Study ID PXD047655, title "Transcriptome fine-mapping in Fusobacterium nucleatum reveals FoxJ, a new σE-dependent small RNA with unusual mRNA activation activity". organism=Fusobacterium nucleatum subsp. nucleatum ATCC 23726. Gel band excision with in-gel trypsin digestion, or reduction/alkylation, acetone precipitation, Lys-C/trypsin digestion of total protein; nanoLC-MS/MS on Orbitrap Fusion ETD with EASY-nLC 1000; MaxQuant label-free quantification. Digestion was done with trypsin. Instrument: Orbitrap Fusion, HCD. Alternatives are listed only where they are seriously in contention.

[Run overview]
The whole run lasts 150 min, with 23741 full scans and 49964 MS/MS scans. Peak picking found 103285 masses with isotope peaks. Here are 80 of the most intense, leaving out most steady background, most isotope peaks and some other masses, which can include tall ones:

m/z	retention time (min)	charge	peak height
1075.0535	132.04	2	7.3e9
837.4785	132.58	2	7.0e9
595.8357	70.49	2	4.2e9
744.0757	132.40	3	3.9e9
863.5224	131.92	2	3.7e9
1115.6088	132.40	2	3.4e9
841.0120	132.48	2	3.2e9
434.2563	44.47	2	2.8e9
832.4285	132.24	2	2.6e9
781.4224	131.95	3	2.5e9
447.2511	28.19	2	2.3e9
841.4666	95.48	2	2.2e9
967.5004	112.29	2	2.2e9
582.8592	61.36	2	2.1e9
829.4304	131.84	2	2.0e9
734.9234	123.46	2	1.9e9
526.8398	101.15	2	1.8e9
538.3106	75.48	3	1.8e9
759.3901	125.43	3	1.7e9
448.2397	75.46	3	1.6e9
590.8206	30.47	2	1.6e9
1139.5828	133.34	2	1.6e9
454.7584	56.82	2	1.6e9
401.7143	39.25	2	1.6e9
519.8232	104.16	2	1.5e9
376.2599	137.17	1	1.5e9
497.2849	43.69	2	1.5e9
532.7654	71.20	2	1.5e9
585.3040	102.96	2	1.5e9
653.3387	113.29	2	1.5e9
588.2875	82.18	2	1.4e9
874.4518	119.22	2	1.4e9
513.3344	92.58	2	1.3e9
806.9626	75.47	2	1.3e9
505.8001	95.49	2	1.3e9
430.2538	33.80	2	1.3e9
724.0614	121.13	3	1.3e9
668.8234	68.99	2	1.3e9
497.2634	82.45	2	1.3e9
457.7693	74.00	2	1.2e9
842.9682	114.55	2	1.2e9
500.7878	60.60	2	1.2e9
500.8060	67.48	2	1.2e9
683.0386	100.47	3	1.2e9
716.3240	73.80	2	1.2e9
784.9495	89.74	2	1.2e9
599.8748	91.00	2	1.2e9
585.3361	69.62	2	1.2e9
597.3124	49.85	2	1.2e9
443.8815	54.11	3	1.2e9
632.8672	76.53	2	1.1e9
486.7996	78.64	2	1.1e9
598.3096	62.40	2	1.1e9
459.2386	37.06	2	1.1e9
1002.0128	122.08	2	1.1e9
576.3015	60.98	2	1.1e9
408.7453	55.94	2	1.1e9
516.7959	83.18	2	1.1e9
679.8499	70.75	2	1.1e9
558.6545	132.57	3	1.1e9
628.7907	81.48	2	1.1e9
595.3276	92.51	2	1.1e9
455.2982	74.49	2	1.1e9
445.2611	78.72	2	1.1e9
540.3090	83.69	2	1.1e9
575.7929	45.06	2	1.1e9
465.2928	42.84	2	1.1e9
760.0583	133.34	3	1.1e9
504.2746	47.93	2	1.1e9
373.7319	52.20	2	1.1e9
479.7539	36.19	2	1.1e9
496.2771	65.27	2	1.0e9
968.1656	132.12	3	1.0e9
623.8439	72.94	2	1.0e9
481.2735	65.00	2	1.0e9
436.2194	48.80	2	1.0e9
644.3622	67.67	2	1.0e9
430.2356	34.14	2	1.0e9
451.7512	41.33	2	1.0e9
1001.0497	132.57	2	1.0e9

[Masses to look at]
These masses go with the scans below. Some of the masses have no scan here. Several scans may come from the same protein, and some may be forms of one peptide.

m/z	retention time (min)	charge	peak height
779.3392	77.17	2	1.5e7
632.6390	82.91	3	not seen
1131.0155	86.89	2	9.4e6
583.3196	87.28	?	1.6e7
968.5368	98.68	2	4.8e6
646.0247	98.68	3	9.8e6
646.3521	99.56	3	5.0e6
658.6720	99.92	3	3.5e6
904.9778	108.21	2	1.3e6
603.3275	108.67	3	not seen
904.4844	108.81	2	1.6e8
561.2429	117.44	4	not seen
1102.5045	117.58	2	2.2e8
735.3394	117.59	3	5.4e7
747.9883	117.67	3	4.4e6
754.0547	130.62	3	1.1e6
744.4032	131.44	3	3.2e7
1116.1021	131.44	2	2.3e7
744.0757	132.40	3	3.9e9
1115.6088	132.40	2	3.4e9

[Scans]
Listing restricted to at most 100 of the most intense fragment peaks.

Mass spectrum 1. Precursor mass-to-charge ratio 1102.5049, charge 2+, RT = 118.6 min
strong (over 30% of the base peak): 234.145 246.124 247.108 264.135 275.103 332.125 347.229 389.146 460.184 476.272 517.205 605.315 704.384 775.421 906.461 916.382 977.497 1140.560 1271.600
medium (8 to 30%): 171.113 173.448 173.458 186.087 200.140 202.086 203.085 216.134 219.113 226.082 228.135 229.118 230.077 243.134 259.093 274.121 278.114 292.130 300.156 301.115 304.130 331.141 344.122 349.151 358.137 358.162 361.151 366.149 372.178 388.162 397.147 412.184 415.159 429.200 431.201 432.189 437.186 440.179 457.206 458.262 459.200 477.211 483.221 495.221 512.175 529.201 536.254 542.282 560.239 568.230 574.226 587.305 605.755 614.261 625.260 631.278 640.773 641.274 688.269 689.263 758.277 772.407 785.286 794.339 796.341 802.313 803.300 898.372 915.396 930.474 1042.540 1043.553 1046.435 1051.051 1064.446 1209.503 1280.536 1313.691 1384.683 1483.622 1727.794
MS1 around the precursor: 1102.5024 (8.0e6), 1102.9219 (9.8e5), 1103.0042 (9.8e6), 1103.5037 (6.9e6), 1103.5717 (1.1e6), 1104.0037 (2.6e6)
Best match: QYGGAGGDNLMYAMAVEELSK
Est. probability: 0.99
Source protein: Acyl-CoA dehydrogenase, C-terminal domain protein (bcd2, D5RDU9)
Identified fragments: 171.11 is int(AV); 186.09 is int(GGA); 200.14 is int(NL-CO); 203.09 is int(AM); 216.13 is y2-H2O; 228.14 is int(NL); 229.12 is int(VE); 230.08 is int(DN); 234.15 is y2; 243.13 is int(EL); 259.09 is int(EE); 264.14 is a2; 274.12 is b2-H2O; 275.10 is b2-NH3; 278.11 is int(YGG); 292.13 is b2; 300.16 is int(AVE); 301.12 is int(AGGD); 331.14 is b3-H2O; 332.13 is b3-NH3; 344.12 is int(GGDN); 347.23 is y3; 349.15 is b3; 358.16 is int(VEE); 366.15 is int(MYA); 372.18 is int(EEL); 388.16 is b4-H2O; 389.15 is b4-NH3; 429.20 is int(AVEE); 437.19 is int(YAMA); 458.26 is y4-H2O; 459.20 is b5-H2O; 460.18 is b5-NH3; 476.27 is y4; 477.21 is b5; 517.21 is b6-NH3; 574.23 is b7-NH3; 587.31 is y5-H2O; 605.32 is y5; 688.27 is b8-H2O; 704.38 is y6; 775.42 is y7; 802.31 is b9-H2O; 803.30 is b9-NH3; 906.46 is y8; 915.40 is b10-H2O; 916.38 is b10-NH3; 977.50 is y9; 1046.44 is b11-H2O; 1064.45 is b11; 1140.56 is y10; 1209.50 is b12-H2O; 1271.60 is y11; 1280.54 is b13-H2O; 1384.68 is y12; 1727.79 is y16

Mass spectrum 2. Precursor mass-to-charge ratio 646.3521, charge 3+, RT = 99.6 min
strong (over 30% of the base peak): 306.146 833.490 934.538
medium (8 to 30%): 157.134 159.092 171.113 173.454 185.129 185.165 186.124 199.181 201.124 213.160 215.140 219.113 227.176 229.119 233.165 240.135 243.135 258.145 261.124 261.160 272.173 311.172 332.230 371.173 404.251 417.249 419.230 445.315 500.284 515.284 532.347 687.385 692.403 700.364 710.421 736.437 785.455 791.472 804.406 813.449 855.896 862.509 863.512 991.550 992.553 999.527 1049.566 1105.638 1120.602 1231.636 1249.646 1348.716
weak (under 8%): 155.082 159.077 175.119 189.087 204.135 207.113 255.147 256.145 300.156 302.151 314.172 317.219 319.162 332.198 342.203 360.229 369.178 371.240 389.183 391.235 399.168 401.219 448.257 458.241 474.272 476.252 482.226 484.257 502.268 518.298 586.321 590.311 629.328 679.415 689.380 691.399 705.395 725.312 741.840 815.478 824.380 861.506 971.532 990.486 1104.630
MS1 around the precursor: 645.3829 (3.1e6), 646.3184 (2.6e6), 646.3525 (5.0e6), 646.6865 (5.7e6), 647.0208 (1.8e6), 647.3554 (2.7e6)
Best match: GISAFIVEAN[Deamidated]TPGFSIGKK
Est. probability: 0.95
Source protein: Acyl-CoA dehydrogenase, C-terminal domain protein (bcd2, D5RDU9)
Identified fragments: 171.11 is b2; 240.14 is b3-H2O; 258.15 is b3; 300.16 is int(VEA); 302.15 is int(PGF); 306.15 is int(SAF); 311.17 is b4-H2O; 332.20 is int(AFI); 332.23 is y3; 342.20 is int(IVE); 360.23 is int(FIV); 389.18 is int(PGFS); 417.25 is y8²⁺; 419.23 is int(ISAF); 445.32 is y4; 448.26 is a5; 458.24 is b5-H2O; 476.25 is b5; 502.27 is int(PGFSI); 532.35 is y5; 679.42 is y6; 736.44 is y7; 815.48 is y8-H2O; 833.49 is y8; 934.54 is y9; 1049.57 is y10; 1120.60 is y11; 1231.64 is y12-H2O; 1249.65 is y12; 1348.72 is y13

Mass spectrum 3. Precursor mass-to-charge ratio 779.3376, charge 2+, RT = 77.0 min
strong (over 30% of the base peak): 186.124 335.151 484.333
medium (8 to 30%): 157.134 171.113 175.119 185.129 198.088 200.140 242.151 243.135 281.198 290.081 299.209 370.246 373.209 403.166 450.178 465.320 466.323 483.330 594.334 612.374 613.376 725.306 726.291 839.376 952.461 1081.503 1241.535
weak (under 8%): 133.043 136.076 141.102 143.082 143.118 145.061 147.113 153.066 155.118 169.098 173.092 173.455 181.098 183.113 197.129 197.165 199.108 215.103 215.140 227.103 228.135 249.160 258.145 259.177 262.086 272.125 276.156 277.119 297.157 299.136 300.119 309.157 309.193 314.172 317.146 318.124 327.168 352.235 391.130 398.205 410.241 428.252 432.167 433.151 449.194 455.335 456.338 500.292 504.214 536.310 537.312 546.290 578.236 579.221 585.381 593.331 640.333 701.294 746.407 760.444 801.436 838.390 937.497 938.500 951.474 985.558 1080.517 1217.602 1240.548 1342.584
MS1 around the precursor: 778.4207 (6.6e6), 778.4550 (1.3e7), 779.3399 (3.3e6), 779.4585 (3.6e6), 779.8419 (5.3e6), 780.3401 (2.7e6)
Best match: GSATC[Carbamidomethyl]ELIFEN[Deamidated]C[Carbamidomethyl]R
Est. probability: 0.99
Source protein: Acyl-CoA dehydrogenase, C-terminal domain protein (bcd2, D5RDU9)
Identified fragments: 133.04 is imm(C(cam)); 145.06 is b2; 175.12 is y1; 198.09 is b3-H2O; 299.14 is b4-H2O; 317.15 is b4; 318.12 is y2-NH3; 335.15 is y2; 391.13 is int(TC[Carbamidomethyl]E); 403.17 is int(C[Carbamidomethyl]EL); 432.17 is y3-H2O; 433.15 is y3-NH3; 450.18 is y3; 504.21 is int(TC[Carbamidomethyl]EL); 579.22 is y4; 701.29 is b7-H2O; 726.29 is y5; 839.38 is y6; 952.46 is y7; 1081.50 is y8; 1241.54 is y9; 1342.58 is y10

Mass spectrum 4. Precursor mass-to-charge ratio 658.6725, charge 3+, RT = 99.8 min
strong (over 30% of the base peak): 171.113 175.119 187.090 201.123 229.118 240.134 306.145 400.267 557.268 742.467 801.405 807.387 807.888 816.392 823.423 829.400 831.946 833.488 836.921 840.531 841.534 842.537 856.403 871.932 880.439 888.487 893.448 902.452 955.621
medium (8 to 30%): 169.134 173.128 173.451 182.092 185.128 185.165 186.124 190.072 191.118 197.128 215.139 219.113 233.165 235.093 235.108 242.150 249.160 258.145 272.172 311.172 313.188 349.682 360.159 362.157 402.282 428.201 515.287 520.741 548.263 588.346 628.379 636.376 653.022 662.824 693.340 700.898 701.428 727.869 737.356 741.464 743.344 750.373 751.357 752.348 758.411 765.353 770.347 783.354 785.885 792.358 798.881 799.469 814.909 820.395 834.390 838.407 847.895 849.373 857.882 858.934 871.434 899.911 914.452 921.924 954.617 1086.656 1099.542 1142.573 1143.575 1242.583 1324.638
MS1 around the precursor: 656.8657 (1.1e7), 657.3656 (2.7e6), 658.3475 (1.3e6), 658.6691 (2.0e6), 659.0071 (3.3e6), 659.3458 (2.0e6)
Best match: GISAFIVEANTPGFSIGKK and a calcium ion in place of two protons (+37.947 Da), position not fixed by the fragments
Est. probability: 0.40
Alternatives: something unlisted, probability 0.60
Source protein: Acyl-CoA dehydrogenase, C-terminal domain protein (bcd2, D5RDU9), if the peptide is right
Identified fragments: 171.11 is b2; 240.13 is b3-H2O; 258.15 is b3; 311.17 is b4-H2O; 693.34 is y13²⁺; 814.91 is y15-NH3²⁺; 823.42 is y15²⁺; 833.49 is y8; 858.93 is y16²⁺; 893.45 is y17-H2O²⁺; 902.45 is y17²⁺; 914.45 is b18²⁺

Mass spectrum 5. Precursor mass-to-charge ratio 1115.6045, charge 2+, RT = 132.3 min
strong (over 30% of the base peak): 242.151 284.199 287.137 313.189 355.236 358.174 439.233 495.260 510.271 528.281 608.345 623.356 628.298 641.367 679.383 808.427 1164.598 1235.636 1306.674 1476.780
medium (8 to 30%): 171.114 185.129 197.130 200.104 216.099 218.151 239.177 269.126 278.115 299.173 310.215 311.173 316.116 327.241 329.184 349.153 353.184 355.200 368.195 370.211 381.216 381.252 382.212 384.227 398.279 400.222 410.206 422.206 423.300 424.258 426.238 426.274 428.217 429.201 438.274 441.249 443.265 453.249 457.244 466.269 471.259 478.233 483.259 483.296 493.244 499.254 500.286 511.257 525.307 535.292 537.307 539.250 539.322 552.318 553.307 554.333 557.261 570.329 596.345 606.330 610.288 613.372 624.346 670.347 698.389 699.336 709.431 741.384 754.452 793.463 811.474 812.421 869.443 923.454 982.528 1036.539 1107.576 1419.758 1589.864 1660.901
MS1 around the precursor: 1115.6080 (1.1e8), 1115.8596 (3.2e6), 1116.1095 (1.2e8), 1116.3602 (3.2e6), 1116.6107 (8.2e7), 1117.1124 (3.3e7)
Best match: IGIASQALGIAAGALDEAINYAK
Est. probability: 0.99
Source protein: Acyl-CoA dehydrogenase, C-terminal domain protein (bcd2, D5RDU9)
Identified fragments: 171.11 is b2; 185.13 is int(IA); 200.10 is int(QA); 216.10 is int(SQ); 218.15 is y2; 242.15 is int(GIA); 269.13 is int(ASQ-H2O); 278.12 is int(NY); 284.20 is b3; 287.14 is int(ASQ); 299.17 is int(AIN); 313.19 is int(QAL); 316.12 is int(DEA); 327.24 is a4; 329.18 is int(GIAS); 349.15 is int(NYA); 355.24 is b4; 358.17 is int(ASQA); 370.21 is int(QALG); 381.22 is y3; 400.22 is int(IASQ); 424.26 is b5-H2O; 428.22 is int(EAIN); 429.20 is int(ALDE); 478.23 is y4-NH3; 495.26 is y4; 552.32 is b6-H2O; 553.31 is b6-NH3; 570.33 is b6; 608.35 is y5; 613.37 is a7; 623.36 is b7-H2O; 624.35 is b7-NH3; 641.37 is b7; 679.38 is y6; 754.45 is b8; 793.46 is b9-H2O; 808.43 is y7; 811.47 is b9; 923.45 is y8; 1036.54 is y9; 1107.58 is y10; 1164.60 is y11; 1235.64 is y12; 1306.67 is y13; 1419.76 is y14; 1476.78 is y15; 1589.86 is y16; 1660.90 is y17

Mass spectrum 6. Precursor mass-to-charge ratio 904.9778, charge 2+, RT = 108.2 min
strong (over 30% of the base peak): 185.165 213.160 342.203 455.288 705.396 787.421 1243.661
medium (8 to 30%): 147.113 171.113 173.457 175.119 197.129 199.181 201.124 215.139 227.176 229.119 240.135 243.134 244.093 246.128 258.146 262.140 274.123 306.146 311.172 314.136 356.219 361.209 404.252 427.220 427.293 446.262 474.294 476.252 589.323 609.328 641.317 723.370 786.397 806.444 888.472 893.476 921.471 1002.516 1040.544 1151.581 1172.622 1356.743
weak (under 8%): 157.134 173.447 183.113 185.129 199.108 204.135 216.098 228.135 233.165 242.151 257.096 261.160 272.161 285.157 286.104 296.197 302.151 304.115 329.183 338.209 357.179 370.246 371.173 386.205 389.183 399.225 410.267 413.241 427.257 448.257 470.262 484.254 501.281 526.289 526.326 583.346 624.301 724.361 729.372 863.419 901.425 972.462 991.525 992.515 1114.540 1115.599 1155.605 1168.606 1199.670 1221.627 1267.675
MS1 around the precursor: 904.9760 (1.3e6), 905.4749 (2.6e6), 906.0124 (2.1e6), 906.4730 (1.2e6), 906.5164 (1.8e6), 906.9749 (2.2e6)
Compared with scan 2, the neutral mass is about 128.09 Da lighter. Shared peaks include that scan's b2, b3 and b5. Shifted by that mass: that scan's y3 to 204.14 (y2 here), y5 to 404.25 (y4 here), y8 to 705.40 (y7 here), y9 to 806.44 (y8 here), y10 to 921.47 (y9 here).
Best match: GISAFIVEAN[Deamidated]TPGFSIGK
Est. probability: 0.90
Source protein: Acyl-CoA dehydrogenase, C-terminal domain protein (bcd2, D5RDU9)
Identified fragments: 147.11 is y1; 171.11 is b2; 204.14 is y2; 240.14 is b3-H2O; 258.15 is b3; 311.17 is b4-H2O; 329.18 is b4; 404.25 is y4; 448.26 is a5; 476.25 is b5; 705.40 is y7; 806.44 is y8; 921.47 is y9; 992.52 is y10

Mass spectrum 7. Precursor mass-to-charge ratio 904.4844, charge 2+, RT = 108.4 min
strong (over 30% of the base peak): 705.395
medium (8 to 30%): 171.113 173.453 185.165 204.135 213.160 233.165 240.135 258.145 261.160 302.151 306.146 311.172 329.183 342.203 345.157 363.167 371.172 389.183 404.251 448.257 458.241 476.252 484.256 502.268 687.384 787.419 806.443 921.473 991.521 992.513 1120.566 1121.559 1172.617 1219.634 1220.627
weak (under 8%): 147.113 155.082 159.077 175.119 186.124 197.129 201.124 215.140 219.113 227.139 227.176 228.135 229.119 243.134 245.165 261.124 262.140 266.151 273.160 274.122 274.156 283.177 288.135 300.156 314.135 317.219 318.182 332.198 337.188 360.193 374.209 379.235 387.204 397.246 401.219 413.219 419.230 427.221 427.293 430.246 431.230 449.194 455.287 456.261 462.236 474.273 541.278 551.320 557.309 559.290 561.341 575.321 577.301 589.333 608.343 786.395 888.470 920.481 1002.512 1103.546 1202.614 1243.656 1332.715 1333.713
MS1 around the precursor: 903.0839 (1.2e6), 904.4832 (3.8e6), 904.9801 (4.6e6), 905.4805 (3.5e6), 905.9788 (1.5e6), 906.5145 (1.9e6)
Against scan 6, this peptide measures about 0.99 Da lighter. Recurring here: scan 6's b3, b4, b5, y1, y2, y4, y7 and y8. Shifted by that mass: that scan's y9 to 920.48, y10 to 991.52.
Best match: GISAFIVEANTPGFSIGK
Est. probability: 0.99
Source protein: Acyl-CoA dehydrogenase, C-terminal domain protein (bcd2, D5RDU9)
Identified fragments: 147.11 is y1; 155.08 is int(PG); 159.08 is int(SA); 171.11 is b2; 185.17 is int(IV-CO); 186.12 is y2-H2O; 201.12 is int(IS); 204.14 is y2; 213.16 is int(IV); 219.11 is int(AF); 229.12 is int(VE); 233.17 is int(FI-CO); 240.14 is b3-H2O; 258.15 is b3; 261.16 is int(FI); 288.14 is int(SAF-H2O); 300.16 is int(VEA); 302.15 is int(PGF); 306.15 is int(SAF); 311.17 is b4-H2O; 317.22 is y3; 329.18 is b4; 332.20 is int(AFI); 342.20 is int(IVE); 389.18 is int(PGFS); 404.25 is y4; 419.23 is int(ISAF); 448.26 is a5; 458.24 is b5-H2O; 476.25 is b5; 502.27 is int(PGFSI); 551.32 is y5; 559.29 is int(PGFSIG); 561.34 is a6; 589.33 is b6; 608.34 is y6; 687.38 is y7-H2O; 705.40 is y7; 806.44 is y8; 920.48 is y9; 991.52 is y10; 1103.55 is y11-NH3; 1120.57 is y11; 1121.56 is y11 M+1; 1202.61 is y12-NH3; 1219.63 is y12; 1220.63 is y12 M+1; 1332.72 is y13; 1333.71 is y13 M+1

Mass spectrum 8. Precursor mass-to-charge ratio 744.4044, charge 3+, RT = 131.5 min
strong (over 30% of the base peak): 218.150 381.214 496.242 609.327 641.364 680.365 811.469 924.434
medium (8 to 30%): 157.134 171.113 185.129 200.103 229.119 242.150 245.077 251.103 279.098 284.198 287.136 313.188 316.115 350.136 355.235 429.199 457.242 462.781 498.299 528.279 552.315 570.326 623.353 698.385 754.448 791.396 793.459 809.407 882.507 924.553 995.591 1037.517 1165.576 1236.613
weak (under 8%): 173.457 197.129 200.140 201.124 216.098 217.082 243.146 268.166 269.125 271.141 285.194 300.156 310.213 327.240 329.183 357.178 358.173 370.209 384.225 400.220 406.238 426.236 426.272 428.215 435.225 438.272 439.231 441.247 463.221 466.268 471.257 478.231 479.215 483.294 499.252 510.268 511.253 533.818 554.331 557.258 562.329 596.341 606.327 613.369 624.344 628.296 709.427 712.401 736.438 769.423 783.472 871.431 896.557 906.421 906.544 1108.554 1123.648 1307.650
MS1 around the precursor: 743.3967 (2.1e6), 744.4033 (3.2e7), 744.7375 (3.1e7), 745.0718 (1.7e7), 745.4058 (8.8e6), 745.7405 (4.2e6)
Compared with scan 5, the neutral mass is about 1.00 Da heavier. Recurring here: scan 5's b3, b4, b6, b7, b8, b9, y2 and y3. Moved by the same mass: that scan's y6 to 680.37, y7 to 809.41, y8 to 924.43, y9 to 1037.52, y10 to 1108.55.
Best match: IGIASQALGIAAGALDEAIN[Deamidated]YAK
Est. probability: 0.95
Source protein: Acyl-CoA dehydrogenase, C-terminal domain protein (bcd2, D5RDU9)
Identified fragments: 157.13 is int(IA-CO); 171.11 is b2; 185.13 is int(IA); 200.10 is int(QA); 200.14 is y2-H2O; 201.12 is y2-NH3; 216.10 is int(SQ); 217.08 is int(DE-CO); 218.15 is y2; 229.12 is int(LD); 242.15 is int(GIA); 245.08 is int(DE); 251.10 is int(N[Deamidated]Y-CO); 269.13 is int(ASQ-H2O); 271.14 is int(AAGA); 279.10 is int(N[Deamidated]Y); 284.20 is b3; 287.14 is int(ASQ); 300.16 is int(ALD); 313.19 is int(QAL); 316.12 is int(DEA); 327.24 is a4; 329.18 is int(GIAS); 350.14 is int(N[Deamidated]YA); 355.24 is b4; 357.18 is int(GALD); 358.17 is int(ASQA); 370.21 is int(QALG); 381.21 is y3; 400.22 is int(IASQ); 429.20 is int(ALDE); 463.22 is int(AIN[Deamidated]Y); 478.23 is y4-H2O; 479.22 is y4-NH3; 496.24 is y4; 552.32 is b6-H2O; 570.33 is b6; 609.33 is y5; 613.37 is a7; 623.35 is b7-H2O; 641.36 is b7; 680.37 is y6; 736.44 is b8-H2O; 754.45 is b8; 783.47 is a9; 791.40 is y7-H2O; 793.46 is b9-H2O; 809.41 is y7; 811.47 is b9; 896.56 is a10; 906.42 is y8-H2O; 906.54 is b10-H2O; 924.43 is y8; 924.55 is b10; 995.59 is b11; 1037.52 is y9; 1108.55 is y10; 1123.65 is b13; 1165.58 is y11; 1236.61 is y12; 1307.65 is y13

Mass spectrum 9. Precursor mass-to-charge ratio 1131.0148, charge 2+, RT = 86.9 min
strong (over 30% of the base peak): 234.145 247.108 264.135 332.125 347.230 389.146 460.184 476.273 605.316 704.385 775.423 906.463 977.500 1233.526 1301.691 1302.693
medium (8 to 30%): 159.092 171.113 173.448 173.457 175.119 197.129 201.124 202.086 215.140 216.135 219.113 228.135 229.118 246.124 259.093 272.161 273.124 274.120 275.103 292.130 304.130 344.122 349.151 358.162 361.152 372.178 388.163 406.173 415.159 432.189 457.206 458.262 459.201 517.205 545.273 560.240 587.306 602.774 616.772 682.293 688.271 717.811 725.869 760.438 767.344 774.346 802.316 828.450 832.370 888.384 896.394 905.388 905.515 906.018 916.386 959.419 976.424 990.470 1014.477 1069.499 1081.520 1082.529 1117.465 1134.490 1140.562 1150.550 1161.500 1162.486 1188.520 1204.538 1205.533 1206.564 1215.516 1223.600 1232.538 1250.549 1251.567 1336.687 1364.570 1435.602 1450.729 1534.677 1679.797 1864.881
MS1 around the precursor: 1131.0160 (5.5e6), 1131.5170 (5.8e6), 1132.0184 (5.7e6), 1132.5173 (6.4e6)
Against scan 1, this peptide measures about 57.02 Da heavier. Shared peaks include that scan's y3, y4, y5, y6, y7, y8, y9 and y10.
Best match: QYGGAGGDNLM[Carbamidomethyl]YAMAVEELSK
Est. probability: 0.75
Alternatives: something unlisted, probability 0.25
Source protein: Acyl-CoA dehydrogenase, C-terminal domain protein (bcd2, D5RDU9), if the peptide is right
Identified fragments: 171.11 is int(AV); 201.12 is int(LS); 216.14 is y2-H2O; 228.14 is int(NL); 229.12 is int(VE); 234.15 is y2; 259.09 is int(EE); 264.14 is a2; 274.12 is b2-H2O; 275.10 is b2-NH3; 292.13 is b2; 332.13 is b3-NH3; 344.12 is int(GGDN); 347.23 is y3; 349.15 is b3; 358.16 is int(VEE); 372.18 is int(EEL); 388.16 is b4-H2O; 389.15 is b4-NH3; 406.17 is b4; 458.26 is y4-H2O; 459.20 is b5-H2O; 460.18 is b5-NH3; 476.27 is y4; 517.21 is b6-NH3; 587.31 is y5-H2O; 605.32 is y5; 688.27 is b8-H2O; 704.39 is y6; 775.42 is y7; 802.32 is b9-H2O; 906.46 is y8; 916.39 is b10-NH3; 977.50 is y9; 1140.56 is y10

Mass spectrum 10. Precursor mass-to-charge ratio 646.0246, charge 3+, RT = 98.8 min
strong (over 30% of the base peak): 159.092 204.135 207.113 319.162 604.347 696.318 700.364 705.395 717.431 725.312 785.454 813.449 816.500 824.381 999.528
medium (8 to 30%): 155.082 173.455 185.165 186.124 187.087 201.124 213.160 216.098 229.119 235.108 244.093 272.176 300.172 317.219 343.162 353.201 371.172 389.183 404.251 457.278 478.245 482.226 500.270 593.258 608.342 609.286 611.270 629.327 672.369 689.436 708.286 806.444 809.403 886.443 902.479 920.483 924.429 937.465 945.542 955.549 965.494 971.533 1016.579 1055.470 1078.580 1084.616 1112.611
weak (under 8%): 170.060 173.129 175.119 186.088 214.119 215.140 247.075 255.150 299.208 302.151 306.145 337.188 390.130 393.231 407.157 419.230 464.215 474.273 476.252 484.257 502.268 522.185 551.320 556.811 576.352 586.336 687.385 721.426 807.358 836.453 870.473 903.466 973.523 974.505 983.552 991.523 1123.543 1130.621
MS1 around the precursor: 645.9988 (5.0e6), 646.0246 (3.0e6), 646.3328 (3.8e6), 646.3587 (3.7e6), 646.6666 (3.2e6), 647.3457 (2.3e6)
Against scan 7, the neutral mass is about 128.10 Da heavier. Recurring here: scan 7's y3, y4, y5, y6, y7, y8, y9 and y10. Shifted by that mass: scan 7's b2 to 299.21 (b3 here), b4 to 457.28 (b5 here), b5 to 604.35 (b6 here), b6 to 717.43 (b7 here).
Best match: KGISAFIVEANTPGFSIGK
Est. probability: 0.99
Source protein: Acyl-CoA dehydrogenase, C-terminal domain protein (bcd2, D5RDU9)
Identified fragments: 186.12 is b2; 204.14 is y2; 299.21 is b3; 302.15 is int(PGF); 306.15 is int(SAF); 317.22 is y3; 353.20 is y7²⁺; 389.18 is int(PGFS); 404.25 is y4; 419.23 is int(ISAF); 457.28 is b5; 502.27 is int(PGFSI); 551.32 is y5; 556.81 is b11-H2O²⁺; 576.35 is a6; 586.34 is b6-H2O; 604.35 is b6; 608.34 is y6; 687.39 is y7-H2O; 689.44 is a7; 705.40 is y7; 717.43 is b7; 806.44 is y8; 816.50 is b8; 902.48 is y9-H2O; 903.47 is y9-NH3; 920.48 is y9; 945.54 is b9; 974.51 is y10-NH3; 991.52 is y10; 1016.58 is b10; 1112.61 is b11-H2O; 1130.62 is b11

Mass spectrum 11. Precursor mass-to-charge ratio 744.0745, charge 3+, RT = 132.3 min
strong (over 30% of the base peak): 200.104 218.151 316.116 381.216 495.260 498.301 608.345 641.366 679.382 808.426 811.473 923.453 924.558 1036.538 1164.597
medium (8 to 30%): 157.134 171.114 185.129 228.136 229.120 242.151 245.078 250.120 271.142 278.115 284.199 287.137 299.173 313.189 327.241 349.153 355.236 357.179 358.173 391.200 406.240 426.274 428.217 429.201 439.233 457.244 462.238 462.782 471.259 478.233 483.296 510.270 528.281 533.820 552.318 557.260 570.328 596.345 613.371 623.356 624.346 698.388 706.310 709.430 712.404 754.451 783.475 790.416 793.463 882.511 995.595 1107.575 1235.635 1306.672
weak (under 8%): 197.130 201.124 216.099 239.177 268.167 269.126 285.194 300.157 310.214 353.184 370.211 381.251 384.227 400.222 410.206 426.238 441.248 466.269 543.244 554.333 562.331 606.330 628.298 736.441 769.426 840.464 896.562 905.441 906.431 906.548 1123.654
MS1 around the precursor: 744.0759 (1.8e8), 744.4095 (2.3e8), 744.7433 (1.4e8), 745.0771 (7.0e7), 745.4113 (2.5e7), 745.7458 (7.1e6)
Same neutral mass as scan 5, at another charge and at about the same time. Shared peaks include scan 5's y6, y7, y8, y9, y10, y11, y12 and y13.
Best match: IGIASQALGIAAGALDEAINYAK
Est. probability: 0.98
Source protein: Acyl-CoA dehydrogenase, C-terminal domain protein (bcd2, D5RDU9)
Identified fragments: 157.13 is int(IA-CO); 171.11 is b2; 185.13 is int(IA); 200.10 is int(QA); 201.12 is y2-NH3; 216.10 is int(SQ); 218.15 is y2; 228.14 is int(IN); 229.12 is int(LD); 242.15 is int(GIA); 245.08 is int(DE); 250.12 is int(NY-CO); 269.13 is int(ASQ-H2O); 271.14 is int(AAGA); 278.12 is int(NY); 284.20 is b3; 287.14 is int(ASQ); 299.17 is int(AIN); 300.16 is int(ALD); 313.19 is int(QAL); 316.12 is int(DEA); 327.24 is a4; 349.15 is int(NYA); 355.24 is b4; 357.18 is int(GALD); 358.17 is int(ASQA); 370.21 is int(QALG); 381.22 is y3; 391.20 is int(INY); 400.22 is int(IASQ); 428.22 is int(EAIN); 429.20 is int(ALDE); 462.24 is int(AINY); 478.23 is y4-NH3; 495.26 is y4; 552.32 is b6-H2O; 570.33 is b6; 608.35 is y5; 613.37 is a7; 623.36 is b7-H2O; 624.35 is b7-NH3; 641.37 is b7; 679.38 is y6; 736.44 is b8-H2O; 754.45 is b8; 783.48 is a9; 790.42 is y7-H2O; 793.46 is b9-H2O; 808.43 is y7; 811.47 is b9; 896.56 is a10; 905.44 is y8-H2O; 906.43 is y8-NH3; 906.55 is b10-H2O; 923.45 is y8; 924.56 is b10; 995.60 is b11; 1036.54 is y9; 1107.58 is y10; 1123.65 is b13; 1164.60 is y11; 1235.64 is y12; 1306.67 is y13

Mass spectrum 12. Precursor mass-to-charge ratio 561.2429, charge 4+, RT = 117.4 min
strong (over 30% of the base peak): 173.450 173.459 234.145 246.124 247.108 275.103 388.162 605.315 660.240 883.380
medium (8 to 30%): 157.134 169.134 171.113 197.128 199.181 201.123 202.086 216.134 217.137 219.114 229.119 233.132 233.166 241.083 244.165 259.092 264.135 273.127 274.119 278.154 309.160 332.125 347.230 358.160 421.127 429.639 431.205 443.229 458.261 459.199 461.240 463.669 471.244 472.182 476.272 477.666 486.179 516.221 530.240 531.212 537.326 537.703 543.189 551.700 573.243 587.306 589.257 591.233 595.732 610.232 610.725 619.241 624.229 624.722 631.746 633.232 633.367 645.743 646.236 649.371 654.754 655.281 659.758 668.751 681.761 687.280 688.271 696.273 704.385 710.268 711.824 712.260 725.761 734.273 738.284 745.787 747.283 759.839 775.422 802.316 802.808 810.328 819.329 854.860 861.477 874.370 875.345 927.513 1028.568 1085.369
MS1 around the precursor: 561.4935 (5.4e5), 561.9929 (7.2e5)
Best match: no peptide assigned

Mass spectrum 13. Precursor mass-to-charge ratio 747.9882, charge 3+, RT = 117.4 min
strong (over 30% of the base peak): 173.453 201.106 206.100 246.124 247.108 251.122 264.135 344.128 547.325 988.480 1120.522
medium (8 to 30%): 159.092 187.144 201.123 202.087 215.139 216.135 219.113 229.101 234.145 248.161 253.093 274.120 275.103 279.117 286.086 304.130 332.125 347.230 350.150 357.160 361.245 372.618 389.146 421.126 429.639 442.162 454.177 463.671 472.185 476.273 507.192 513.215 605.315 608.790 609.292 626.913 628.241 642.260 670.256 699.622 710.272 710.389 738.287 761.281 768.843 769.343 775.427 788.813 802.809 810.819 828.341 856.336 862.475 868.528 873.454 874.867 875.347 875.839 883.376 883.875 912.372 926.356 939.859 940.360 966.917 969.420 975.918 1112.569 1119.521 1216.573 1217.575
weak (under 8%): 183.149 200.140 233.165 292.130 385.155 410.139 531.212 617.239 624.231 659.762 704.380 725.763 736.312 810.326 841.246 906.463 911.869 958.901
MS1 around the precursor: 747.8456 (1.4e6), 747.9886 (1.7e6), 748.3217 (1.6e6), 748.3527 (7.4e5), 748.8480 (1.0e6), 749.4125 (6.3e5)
Best match: QYGGAGGDNLMYAMAVEELSK + a calcium ion in place of two protons (+37.947 Da) (site open)
Est. probability: 0.40
Alternatives: something unlisted, probability 0.60
Source protein: Acyl-CoA dehydrogenase, C-terminal domain protein (bcd2, D5RDU9), if the peptide is right
Identified fragments: 216.14 is y2-H2O; 234.15 is y2; 264.14 is a2; 274.12 is b2-H2O; 275.10 is b2-NH3; 292.13 is b2; 332.13 is b3-NH3; 347.23 is y3; 389.15 is b4-NH3; 476.27 is y4; 605.32 is y5; 704.38 is y6; 775.43 is y7; 841.25 is b9-NH3; 874.87 is y16-NH3²⁺; 883.38 is y16²⁺; 883.88 is y16²⁺ M+1; 906.46 is y8; 966.92 is y19-H2O²⁺; 975.92 is y19²⁺

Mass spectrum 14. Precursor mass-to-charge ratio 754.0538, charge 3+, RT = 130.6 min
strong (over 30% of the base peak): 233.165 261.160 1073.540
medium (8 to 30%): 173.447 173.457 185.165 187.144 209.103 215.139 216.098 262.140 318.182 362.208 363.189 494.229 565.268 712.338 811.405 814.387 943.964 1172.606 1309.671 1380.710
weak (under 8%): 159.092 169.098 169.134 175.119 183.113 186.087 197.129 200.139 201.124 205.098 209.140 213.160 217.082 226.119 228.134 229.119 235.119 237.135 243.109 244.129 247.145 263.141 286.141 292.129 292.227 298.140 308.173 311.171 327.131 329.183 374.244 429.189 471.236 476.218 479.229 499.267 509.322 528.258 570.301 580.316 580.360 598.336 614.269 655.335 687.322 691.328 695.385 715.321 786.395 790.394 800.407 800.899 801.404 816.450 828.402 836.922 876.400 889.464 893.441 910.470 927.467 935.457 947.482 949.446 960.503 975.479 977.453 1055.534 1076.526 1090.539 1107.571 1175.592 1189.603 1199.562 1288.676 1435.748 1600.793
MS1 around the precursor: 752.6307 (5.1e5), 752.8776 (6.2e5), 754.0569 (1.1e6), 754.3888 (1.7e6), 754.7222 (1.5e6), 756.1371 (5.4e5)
Best match: IFITNAGYAHVYVVFAMTDK
Est. probability: 0.99
Source protein: Acyl-CoA dehydrogenase, C-terminal domain protein (bcd2, D5RDU9)
Identified fragments: 186.09 is int(NA); 187.14 is int(IT-CO); 197.13 is int(IT-H2O); 209.10 is int(AH); 209.14 is int(HV-CO); 215.14 is int(IT); 216.10 is int(TN); 217.08 is int(TD); 233.17 is a2; 237.14 is int(HV); 243.11 is int(NAG); 244.13 is y2-H2O; 247.15 is int(VF); 261.16 is b2; 262.14 is y2; 263.14 is int(VY); 292.13 is int(AGY); 308.17 is int(AHV); 311.17 is int(ITN-H2O); 318.18 is int(VFA); 329.18 is int(ITN); 362.21 is int(FIT); 363.19 is y3; 374.24 is b3; 429.19 is int(GYAH); 471.24 is int(YAHV); 476.22 is y4-H2O; 494.23 is y4; 499.27 is int(HVYV); 565.27 is y5; 655.34 is y11²⁺; 712.34 is y6; 800.90 is y14²⁺; 801.40 is y14²⁺ M+1; 811.41 is y7; 893.44 is y16²⁺; 910.47 is y8; 935.46 is y17-NH3²⁺; 943.96 is y17²⁺; 1055.53 is y9-H2O; 1073.54 is y9; 1172.61 is y10; 1309.67 is y11; 1380.71 is y12; 1600.79 is y14

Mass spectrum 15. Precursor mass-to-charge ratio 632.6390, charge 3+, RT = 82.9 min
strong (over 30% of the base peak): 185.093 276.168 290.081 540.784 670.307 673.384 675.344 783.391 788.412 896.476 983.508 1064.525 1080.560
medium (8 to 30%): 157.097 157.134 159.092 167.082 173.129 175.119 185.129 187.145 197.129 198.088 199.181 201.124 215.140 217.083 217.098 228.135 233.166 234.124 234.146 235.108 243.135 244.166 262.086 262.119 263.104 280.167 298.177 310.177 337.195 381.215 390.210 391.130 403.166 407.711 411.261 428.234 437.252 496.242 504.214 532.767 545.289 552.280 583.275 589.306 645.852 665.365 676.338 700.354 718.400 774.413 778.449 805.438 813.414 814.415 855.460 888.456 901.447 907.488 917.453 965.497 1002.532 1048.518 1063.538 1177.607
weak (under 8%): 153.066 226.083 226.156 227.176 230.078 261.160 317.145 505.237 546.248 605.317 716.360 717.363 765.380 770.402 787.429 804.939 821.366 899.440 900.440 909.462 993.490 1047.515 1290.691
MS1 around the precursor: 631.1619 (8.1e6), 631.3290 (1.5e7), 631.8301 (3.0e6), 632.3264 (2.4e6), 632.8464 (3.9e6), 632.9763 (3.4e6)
Against scan 3, the neutral mass is about 338.23 Da heavier. The peaks in common include scan 3's b4. Moved by the same mass: scan 3's y2 to 673.38 (y5 here), y3 to 788.41 (y6 here), y4 to 917.45 (y7 here), y5 to 1064.53 (y8 here), y6 to 1177.61 (y9 here).
Best match: GSATC[Carbamidomethyl]ELIFEN[Deamidated]C[Carbamidomethyl]RIPK
Est. probability: 0.98
Source protein: Acyl-CoA dehydrogenase, C-terminal domain protein (bcd2, D5RDU9)
Identified fragments: 198.09 is b3-H2O; 226.16 is y2-H2O; 244.17 is y2; 317.15 is b4; 337.20 is y5²⁺; 532.77 is y8²⁺; 589.31 is y9²⁺; 645.85 is y10²⁺; 673.38 is y5; 788.41 is y6; 899.44 is y7-H2O; 900.44 is y7-H2O M+1; 917.45 is y7; 1064.53 is y8; 1177.61 is y9; 1290.69 is y10

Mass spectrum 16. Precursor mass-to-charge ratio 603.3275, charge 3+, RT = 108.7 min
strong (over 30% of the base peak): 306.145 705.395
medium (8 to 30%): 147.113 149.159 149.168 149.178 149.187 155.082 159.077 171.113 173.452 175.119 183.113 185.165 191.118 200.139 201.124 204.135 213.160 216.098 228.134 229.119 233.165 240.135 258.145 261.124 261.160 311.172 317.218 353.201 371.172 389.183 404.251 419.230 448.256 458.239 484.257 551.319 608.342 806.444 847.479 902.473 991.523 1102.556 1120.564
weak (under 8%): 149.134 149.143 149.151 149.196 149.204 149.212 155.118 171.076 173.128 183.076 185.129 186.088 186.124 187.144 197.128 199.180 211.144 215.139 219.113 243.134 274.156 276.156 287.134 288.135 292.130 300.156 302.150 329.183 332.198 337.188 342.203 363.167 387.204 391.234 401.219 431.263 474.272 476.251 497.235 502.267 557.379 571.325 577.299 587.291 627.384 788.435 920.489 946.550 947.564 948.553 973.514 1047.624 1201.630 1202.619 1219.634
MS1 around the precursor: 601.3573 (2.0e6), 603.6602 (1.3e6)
Same neutral mass as scan 7, in a different charge state and at about the same time. The peaks in common include scan 7's y5, y6, y7, y8, y9, y10, y11 and y12.
Best match: GISAFIVEANTPGFSIGK
Est. probability: 0.99
Source protein: Acyl-CoA dehydrogenase, C-terminal domain protein (bcd2, D5RDU9)
Identified fragments: 147.11 is y1; 171.11 is b2; 186.12 is y2-H2O; 204.14 is y2; 240.14 is b3-H2O; 258.15 is b3; 287.13 is int(ANT); 288.14 is int(SAF-H2O); 292.13 is int(GFS); 300.16 is int(VEA); 302.15 is int(PGF); 306.15 is int(SAF); 311.17 is b4-H2O; 317.22 is y3; 329.18 is b4; 332.20 is int(AFI); 342.20 is int(IVE); 353.20 is y7²⁺; 389.18 is int(PGFS); 404.25 is y4; 419.23 is int(ISAF); 431.26 is int(AFIV); 448.26 is a5; 458.24 is b5-H2O; 476.25 is b5; 502.27 is int(PGFSI); 551.32 is y5; 571.33 is b6-H2O; 608.34 is y6; 705.40 is y7; 788.44 is y8-H2O; 806.44 is y8; 902.47 is y9-H2O; 920.49 is y9; 973.51 is y10-H2O; 991.52 is y10; 1102.56 is y11-H2O; 1120.56 is y11; 1201.63 is y12-H2O; 1219.63 is y12

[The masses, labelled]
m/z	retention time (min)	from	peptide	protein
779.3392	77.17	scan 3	GSATC[Carbamidomethyl]ELIFEN[Deamidated]C[Carbamidomethyl]R	bcd2
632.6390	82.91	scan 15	GSATC[Carbamidomethyl]ELIFEN[Deamidated]C[Carbamidomethyl]RIPK	bcd2
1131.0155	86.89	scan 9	QYGGAGGDNLM[Carbamidomethyl]YAMAVEELSK (uncertain)	bcd2, if the peptide is right
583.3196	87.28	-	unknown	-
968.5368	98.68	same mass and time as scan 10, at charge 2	KGISAFIVEANTPGFSIGK	bcd2
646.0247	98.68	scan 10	KGISAFIVEANTPGFSIGK	bcd2
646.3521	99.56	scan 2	GISAFIVEAN[Deamidated]TPGFSIGKK	bcd2
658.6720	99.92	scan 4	GISAFIVEANTPGFSIGKK and a calcium ion in place of two protons (+37.947 Da), position not fixed by the fragments (only a guess)	bcd2, if the peptide is right
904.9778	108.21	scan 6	GISAFIVEAN[Deamidated]TPGFSIGK	bcd2
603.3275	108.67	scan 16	GISAFIVEANTPGFSIGK	bcd2
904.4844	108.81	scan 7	GISAFIVEANTPGFSIGK	bcd2
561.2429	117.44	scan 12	unknown	-
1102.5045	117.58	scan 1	QYGGAGGDNLMYAMAVEELSK	bcd2
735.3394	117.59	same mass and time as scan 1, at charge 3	QYGGAGGDNLMYAMAVEELSK	bcd2
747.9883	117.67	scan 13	QYGGAGGDNLMYAMAVEELSK with a calcium ion in place of two protons (+37.947 Da) (unlocalised) (only a guess)	bcd2, if the peptide is right
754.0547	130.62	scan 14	IFITNAGYAHVYVVFAMTDK	bcd2
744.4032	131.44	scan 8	IGIASQALGIAAGALDEAIN[Deamidated]YAK	bcd2
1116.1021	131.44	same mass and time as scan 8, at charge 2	IGIASQALGIAAGALDEAIN[Deamidated]YAK	bcd2
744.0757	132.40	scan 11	IGIASQALGIAAGALDEAINYAK	bcd2
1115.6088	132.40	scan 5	IGIASQALGIAAGALDEAINYAK	bcd2

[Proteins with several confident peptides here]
- Scans 1, 2, 3, 5, 6, 7, 8, 10, 11, 14, 15 and 16: 8 peptides of Acyl-CoA dehydrogenase, C-terminal domain protein (bcd2, D5RDU9). These scans cover residues 58-78, 157-176, 181-200, 208-223 and 246-268 of its 381 residues. Scans 4, 9 and 13 may belong here too.